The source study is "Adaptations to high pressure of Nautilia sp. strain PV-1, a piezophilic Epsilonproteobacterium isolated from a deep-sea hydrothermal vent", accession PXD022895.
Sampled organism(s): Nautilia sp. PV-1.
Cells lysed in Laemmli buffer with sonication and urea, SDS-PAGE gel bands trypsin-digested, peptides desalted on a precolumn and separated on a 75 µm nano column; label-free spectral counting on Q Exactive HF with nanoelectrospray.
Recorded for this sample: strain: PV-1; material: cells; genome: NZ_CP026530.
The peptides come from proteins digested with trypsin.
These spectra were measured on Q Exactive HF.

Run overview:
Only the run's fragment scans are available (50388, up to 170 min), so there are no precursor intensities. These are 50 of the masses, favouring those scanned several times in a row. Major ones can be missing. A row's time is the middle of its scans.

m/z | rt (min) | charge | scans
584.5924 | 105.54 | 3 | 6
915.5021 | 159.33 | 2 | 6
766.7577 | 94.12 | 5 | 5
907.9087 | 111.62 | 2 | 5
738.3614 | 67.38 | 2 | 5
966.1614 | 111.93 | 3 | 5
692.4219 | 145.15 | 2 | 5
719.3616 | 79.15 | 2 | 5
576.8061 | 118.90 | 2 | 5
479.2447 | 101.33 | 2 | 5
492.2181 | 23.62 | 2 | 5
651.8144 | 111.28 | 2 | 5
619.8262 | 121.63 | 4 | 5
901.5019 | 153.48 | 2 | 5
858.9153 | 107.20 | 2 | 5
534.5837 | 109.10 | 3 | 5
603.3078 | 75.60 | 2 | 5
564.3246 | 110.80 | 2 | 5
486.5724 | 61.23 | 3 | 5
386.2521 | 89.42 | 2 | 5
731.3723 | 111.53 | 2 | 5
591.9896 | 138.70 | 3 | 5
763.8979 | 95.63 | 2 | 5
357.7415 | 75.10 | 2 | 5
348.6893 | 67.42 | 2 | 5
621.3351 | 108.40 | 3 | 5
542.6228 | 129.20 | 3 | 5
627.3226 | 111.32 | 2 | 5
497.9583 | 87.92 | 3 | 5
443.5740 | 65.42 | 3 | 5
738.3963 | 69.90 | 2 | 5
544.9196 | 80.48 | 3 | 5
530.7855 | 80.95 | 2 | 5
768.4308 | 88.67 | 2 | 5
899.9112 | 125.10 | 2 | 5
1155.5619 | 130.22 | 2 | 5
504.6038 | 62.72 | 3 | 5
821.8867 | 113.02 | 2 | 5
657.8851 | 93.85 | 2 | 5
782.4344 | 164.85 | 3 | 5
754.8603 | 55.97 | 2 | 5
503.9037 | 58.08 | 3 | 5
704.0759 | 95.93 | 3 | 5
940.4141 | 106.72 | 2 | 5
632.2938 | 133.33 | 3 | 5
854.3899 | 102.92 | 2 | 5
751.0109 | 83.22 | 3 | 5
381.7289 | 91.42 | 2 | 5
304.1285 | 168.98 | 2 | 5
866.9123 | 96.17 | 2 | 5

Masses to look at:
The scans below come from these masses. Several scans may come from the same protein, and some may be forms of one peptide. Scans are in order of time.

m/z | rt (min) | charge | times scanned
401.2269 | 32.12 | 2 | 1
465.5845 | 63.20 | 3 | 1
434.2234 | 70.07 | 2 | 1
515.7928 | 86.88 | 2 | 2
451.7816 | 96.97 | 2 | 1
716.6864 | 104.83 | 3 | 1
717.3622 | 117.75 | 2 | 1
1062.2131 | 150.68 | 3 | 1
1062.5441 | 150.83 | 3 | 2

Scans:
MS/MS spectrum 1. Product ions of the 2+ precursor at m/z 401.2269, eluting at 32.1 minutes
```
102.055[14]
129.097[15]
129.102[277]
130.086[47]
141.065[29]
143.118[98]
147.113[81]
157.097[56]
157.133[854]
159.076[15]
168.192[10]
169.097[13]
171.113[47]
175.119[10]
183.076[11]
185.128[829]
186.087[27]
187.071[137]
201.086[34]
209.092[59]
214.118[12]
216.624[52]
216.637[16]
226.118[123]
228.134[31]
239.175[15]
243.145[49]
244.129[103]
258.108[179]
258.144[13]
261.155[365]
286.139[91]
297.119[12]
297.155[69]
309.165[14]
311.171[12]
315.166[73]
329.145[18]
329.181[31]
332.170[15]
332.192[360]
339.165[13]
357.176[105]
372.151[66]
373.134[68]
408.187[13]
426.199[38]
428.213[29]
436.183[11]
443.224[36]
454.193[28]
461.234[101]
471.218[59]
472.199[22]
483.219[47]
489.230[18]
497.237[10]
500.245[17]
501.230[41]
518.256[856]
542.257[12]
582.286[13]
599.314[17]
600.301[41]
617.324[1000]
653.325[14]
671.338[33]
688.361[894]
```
Explained peaks: 147.11 is y1+, 261.16 is y2+, 332.19 is y3+, 461.23 is y4+, 518.26 is y5+, 617.32 is y6+, 309.17 is y6++, 688.36 is y7+, 185.13 is b2+, 129.10 is y1-H2O+, 130.09 is y1-NH3+, 243.15 is y2-H2O+, 244.13 is y2-NH3+, 315.17 is y3-NH3+, 443.22 is y4-H2O+, 500.25 is y5-H2O+, 501.23 is y5-NH3+, 599.31 is y6-H2O+, 600.30 is y6-NH3+, 671.34 is y7-NH3+, 157.13 is a2+, 143.12 is AV-CO internal, 157.10 is VG internal, 159.08 is GE-CO internal, 171.11 is AV internal, 183.08 is EA-H2O internal, 186.09 is AN internal, 187.07 is GE internal, 201.09 is EA internal, 228.13 is AVG internal, 258.11 is GEA internal, 286.14 is VGE internal, 357.18 is AVGE internal, 372.15 is GEAN internal, 102.06 is imm. E
First choice: IAVGEANK
Match probability: 99%
Protein: Small ribosomal subunit protein uS2 (rpsB, B9L8B1, Nautilia profundicola)

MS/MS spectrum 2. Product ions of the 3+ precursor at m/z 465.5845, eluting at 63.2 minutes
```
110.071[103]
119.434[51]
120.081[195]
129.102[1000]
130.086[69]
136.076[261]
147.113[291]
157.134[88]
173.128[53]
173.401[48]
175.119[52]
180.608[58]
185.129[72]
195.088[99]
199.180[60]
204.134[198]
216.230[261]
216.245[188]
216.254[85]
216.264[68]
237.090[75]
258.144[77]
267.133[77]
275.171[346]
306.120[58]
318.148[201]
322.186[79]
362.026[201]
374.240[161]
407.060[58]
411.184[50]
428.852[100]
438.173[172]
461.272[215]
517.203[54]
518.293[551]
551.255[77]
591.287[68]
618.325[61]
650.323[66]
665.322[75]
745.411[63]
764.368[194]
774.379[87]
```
Explained peaks: 147.11 is y1+, 204.13 is y2+, 275.17 is y3+, 374.24 is y4+, 461.27 is y5+, 518.29 is y6+, 438.17 is b4+, 551.26 is b5+, 650.32 is b6+, 764.37 is b7+, 129.10 is y1-H2O+, 130.09 is y1-NH3+, 258.14 is y3-NH3+, 110.07 is imm. H
First choice: NEGHIVNLGSVAGK
Match probability: 99%
Protein: NADP-dependent l-serine/l-allo-threonine dehydrogenase ydfg (NAMH_0677, B9L8Y2, Nautilia profundicola)

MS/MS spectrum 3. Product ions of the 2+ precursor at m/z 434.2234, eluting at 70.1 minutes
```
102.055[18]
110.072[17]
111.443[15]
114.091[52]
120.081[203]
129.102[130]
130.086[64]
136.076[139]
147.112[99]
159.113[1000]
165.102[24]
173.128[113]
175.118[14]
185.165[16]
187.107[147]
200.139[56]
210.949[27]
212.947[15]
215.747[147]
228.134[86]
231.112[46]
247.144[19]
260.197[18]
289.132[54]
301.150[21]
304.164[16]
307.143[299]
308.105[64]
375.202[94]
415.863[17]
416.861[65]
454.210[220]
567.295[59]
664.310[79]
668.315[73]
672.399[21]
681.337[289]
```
Explained peaks: 147.11 is y1+, 307.14 is y2+, 454.21 is y3+, 567.30 is y4+, 681.34 is y5+, 187.11 is b2+, 301.15 is b3+, 129.10 is y1-H2O+, 130.09 is y1-NH3+, 289.13 is y2-H2O+, 664.31 is y5-NH3+, 159.11 is a2+, 200.14 is NL-CO internal, 228.13 is NL internal, 308.11 is FC[Carbamidomethyl] internal, 375.20 is NLF internal, 120.08 is imm. F
First choice: SVNLFC[Carbamidomethyl]K
Match probability: 99%
Protein: Small ribosomal subunit protein uS2 (rpsB, B9L8B1, Nautilia profundicola)

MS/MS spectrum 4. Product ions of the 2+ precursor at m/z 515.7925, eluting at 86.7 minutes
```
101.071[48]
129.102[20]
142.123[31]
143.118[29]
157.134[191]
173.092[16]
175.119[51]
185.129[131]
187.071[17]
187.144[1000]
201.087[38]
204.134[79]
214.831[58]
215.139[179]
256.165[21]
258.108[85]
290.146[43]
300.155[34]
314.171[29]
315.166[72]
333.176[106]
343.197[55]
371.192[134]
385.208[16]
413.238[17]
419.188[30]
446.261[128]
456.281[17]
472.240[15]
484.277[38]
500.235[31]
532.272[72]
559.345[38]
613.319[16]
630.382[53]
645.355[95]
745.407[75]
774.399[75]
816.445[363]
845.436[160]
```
Explained peaks: 204.13 is y2+, 333.18 is y3+, 446.26 is y4+, 559.35 is y5+, 630.38 is y6+, 745.41 is y7+, 816.45 is y8+, 215.14 is b2+, 472.24 is b5+, 129.10 is y1-H2O+, 315.17 is y3-H2O+, 187.14 is a2+, 157.13 is IA-CO internal, 185.13 is IA internal, 187.07 is AD internal, 258.11 is ADA internal, 300.16 is IAD internal, 371.19 is IADA internal, 413.24 is DAII internal
First choice: TIADAIIEGK
Match probability: 99%
Protein: Small ribosomal subunit protein uS2 (rpsB, B9L8B1, Nautilia profundicola)

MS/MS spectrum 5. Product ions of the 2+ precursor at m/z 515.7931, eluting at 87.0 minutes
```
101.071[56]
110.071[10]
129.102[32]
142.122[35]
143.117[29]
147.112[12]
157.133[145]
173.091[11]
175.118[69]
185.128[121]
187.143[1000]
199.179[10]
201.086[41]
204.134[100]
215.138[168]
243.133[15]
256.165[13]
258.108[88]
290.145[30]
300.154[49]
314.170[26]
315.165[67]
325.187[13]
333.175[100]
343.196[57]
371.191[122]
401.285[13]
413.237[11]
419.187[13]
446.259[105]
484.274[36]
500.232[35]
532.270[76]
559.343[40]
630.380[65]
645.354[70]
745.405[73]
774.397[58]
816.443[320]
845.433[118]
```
The same precursor as scan 4 and at about the same time. The peaks in common include scan 4's b2+, y2+, y3+, y4+, y5+, y6+, y7+ and y8+.
Explained peaks: 147.11 is y1+, 204.13 is y2+, 333.18 is y3+, 446.26 is y4+, 559.34 is y5+, 630.38 is y6+, 745.41 is y7+, 816.44 is y8+, 215.14 is b2+, 129.10 is y1-H2O+, 315.17 is y3-H2O+, 187.14 is a2+, 157.13 is IA-CO internal, 185.13 is IA internal, 243.13 is IE internal, 258.11 is ADA internal, 300.15 is IAD internal, 371.19 is IADA internal, 413.24 is DAII internal
First choice: TIADAIIEGK
Match probability: 99%
Protein: Small ribosomal subunit protein uS2 (rpsB, B9L8B1, Nautilia profundicola)

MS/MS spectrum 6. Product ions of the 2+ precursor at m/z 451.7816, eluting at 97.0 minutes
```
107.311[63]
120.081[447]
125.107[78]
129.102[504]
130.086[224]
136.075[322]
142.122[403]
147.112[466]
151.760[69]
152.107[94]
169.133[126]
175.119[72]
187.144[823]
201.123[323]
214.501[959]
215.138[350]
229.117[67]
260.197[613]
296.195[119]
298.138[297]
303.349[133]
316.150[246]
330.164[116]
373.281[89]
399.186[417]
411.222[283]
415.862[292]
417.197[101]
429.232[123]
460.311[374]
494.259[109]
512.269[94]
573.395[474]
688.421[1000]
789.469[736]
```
Explained peaks: 147.11 is y1+, 260.20 is y2+, 373.28 is y3+, 460.31 is y4+, 573.40 is y5+, 688.42 is y6+, 789.47 is y7+, 215.14 is b2+, 330.16 is b3+, 129.10 is y1-H2O+, 130.09 is y1-NH3+, 512.27 is b5-H2O+, 187.14 is a2+, 201.12 is IS internal, 229.12 is DI internal, 298.14 is DIS-H2O internal, 316.15 is DIS internal, 417.20 is TDIS internal, 429.23 is DISI internal
First choice: LTDISILK
Match probability: 99%
Protein: Dihydroorotase (NAMH_0849, B9L9E4, Nautilia profundicola)

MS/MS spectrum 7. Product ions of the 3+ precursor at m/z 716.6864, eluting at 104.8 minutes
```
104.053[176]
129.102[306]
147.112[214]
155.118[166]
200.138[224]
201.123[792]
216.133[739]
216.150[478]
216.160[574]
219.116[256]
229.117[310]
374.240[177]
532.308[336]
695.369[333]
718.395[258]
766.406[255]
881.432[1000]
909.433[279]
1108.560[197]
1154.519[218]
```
Explained peaks: 147.11 is y1+, 374.24 is y3+, 532.31 is y5+, 695.37 is y6+, 766.41 is y7+, 881.43 is y8+, 1108.56 is y10+, 909.43 is b9+, 1154.52 is b11+, 129.10 is y1-H2O+, 201.12 is SL internal, 229.12 is ID internal, 104.05 is imm. M
First choice: AALHSLNDSMNIDAYGTNIK
Match probability: 90%
Protein: NADP-dependent l-serine/l-allo-threonine dehydrogenase ydfg (NAMH_0677, B9L8Y2, Nautilia profundicola)

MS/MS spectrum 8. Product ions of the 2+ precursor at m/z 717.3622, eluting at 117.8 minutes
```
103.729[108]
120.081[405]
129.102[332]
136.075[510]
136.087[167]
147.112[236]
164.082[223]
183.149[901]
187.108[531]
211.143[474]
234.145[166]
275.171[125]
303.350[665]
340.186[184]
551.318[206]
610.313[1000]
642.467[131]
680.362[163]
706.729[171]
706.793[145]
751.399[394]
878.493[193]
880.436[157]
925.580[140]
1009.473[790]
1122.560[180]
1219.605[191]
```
Explained peaks: 147.11 is y1+, 234.15 is y2+, 551.32 is y5+, 680.36 is y6+, 751.40 is y7+, 880.44 is y8+, 1009.47 is y9+, 1122.56 is y10+, 1219.61 is y11+, 610.31 is y11++, 129.10 is y1-H2O+, 187.11 is a2+, 183.15 is PL-CO internal, 211.14 is PL internal, 340.19 is PLE internal, 120.08 is imm. F
First choice: DVPLEEAEFGISK
Match probability: 99%
Protein: Dihydroorotase (NAMH_0849, B9L9E4, Nautilia profundicola)

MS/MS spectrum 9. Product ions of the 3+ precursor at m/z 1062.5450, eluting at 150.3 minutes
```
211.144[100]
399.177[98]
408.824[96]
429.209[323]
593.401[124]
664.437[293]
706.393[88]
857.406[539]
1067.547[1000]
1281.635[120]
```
Explained peaks: 857.41 is y8+, 429.21 is y8++, 1067.55 is y10+, 1281.64 is y12+, 593.40 is b6+, 664.44 is b7+, 211.14 is LP internal
First choice: LGLPIVAPVDTNC[Carbamidomethyl]DPDLIDVPIPGNDDAIR selected as M+1
Match probability: 60%
Protein: Small ribosomal subunit protein uS2 (rpsB, B9L8B1, Nautilia profundicola), if the peptide is right

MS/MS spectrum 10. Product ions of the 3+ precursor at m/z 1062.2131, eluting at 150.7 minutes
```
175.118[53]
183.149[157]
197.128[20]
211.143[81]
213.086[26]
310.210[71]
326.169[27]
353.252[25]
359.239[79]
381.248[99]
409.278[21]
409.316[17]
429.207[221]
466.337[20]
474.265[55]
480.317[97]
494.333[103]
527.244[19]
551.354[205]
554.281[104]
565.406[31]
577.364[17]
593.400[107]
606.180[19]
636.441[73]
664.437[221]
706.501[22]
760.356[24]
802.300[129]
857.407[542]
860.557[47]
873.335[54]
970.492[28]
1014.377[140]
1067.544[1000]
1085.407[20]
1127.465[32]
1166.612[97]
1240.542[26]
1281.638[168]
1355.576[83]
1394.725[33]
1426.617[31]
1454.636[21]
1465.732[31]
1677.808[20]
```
Explained peaks: 175.12 is y1+, 359.24 is y3+, 474.27 is y4+, 760.36 is y7+, 857.41 is y8+, 429.21 is y8++, 970.49 is y9+, 1067.54 is y10+, 1166.61 is y11+, 1281.64 is y12+, 1394.73 is y13+, 381.25 is b4+, 494.33 is b5+, 593.40 is b6+, 664.44 is b7+, 860.56 is b9+, 1465.73 is b14+, 1677.81 is b16+, 353.25 is a4+, 466.34 is a5+, 565.41 is a6+, 636.44 is a7+, 183.15 is LP-CO internal, 197.13 is PV internal, 211.14 is LP internal, 213.09 is DP internal, 310.21 is PIV internal, 326.17 is PDL internal, 527.24 is PVDTN internal, 554.28 is PDLID internal, 577.36 is PIVAPV internal
First choice: LGLPIVAPVDTNC[Carbamidomethyl]DPDLIDVPIPGNDDAIR
Match probability: 99%
Protein: Small ribosomal subunit protein uS2 (rpsB, B9L8B1, Nautilia profundicola)

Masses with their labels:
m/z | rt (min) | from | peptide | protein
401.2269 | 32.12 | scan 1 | IAVGEANK | rpsB
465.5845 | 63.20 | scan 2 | NEGHIVNLGSVAGK | NADP-dependent l-serine/l-allo-threonine dehydrogenase ydfg (B9L8Y2)
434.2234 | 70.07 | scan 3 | SVNLFC[Carbamidomethyl]K | rpsB
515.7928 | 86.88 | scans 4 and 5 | TIADAIIEGK | rpsB
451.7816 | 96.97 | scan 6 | LTDISILK | Dihydroorotase (B9L9E4)
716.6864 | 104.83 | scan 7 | AALHSLNDSMNIDAYGTNIK | NADP-dependent l-serine/l-allo-threonine dehydrogenase ydfg (B9L8Y2)
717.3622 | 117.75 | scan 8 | DVPLEEAEFGISK | Dihydroorotase (B9L9E4)
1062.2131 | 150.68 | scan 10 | LGLPIVAPVDTNC[Carbamidomethyl]DPDLIDVPIPGNDDAIR | rpsB
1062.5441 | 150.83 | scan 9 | LGLPIVAPVDTNC[Carbamidomethyl]DPDLIDVPIPGNDDAIR selected as M+1 (uncertain) | rpsB, if the peptide is right

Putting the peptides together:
- Scans 1, 3, 4, 5 and 10: 4 peptides of Small ribosomal subunit protein uS2 (rpsB, B9L8B1, Nautilia profundicola). These scans cover residues 172-226 of its 279 residues. Scan 9 may belong here too.
- Scans 2 and 7: 2 peptides of NADP-dependent l-serine/l-allo-threonine dehydrogenase ydfg (NAMH_0677, B9L8Y2, Nautilia profundicola). These scans cover residues 130-143 and 157-176 of its 251 residues.
- Scans 6 and 8: 2 peptides of Dihydroorotase (NAMH_0849, B9L9E4, Nautilia profundicola). These scans cover residues 75-82 and 247-259 of its 328 residues.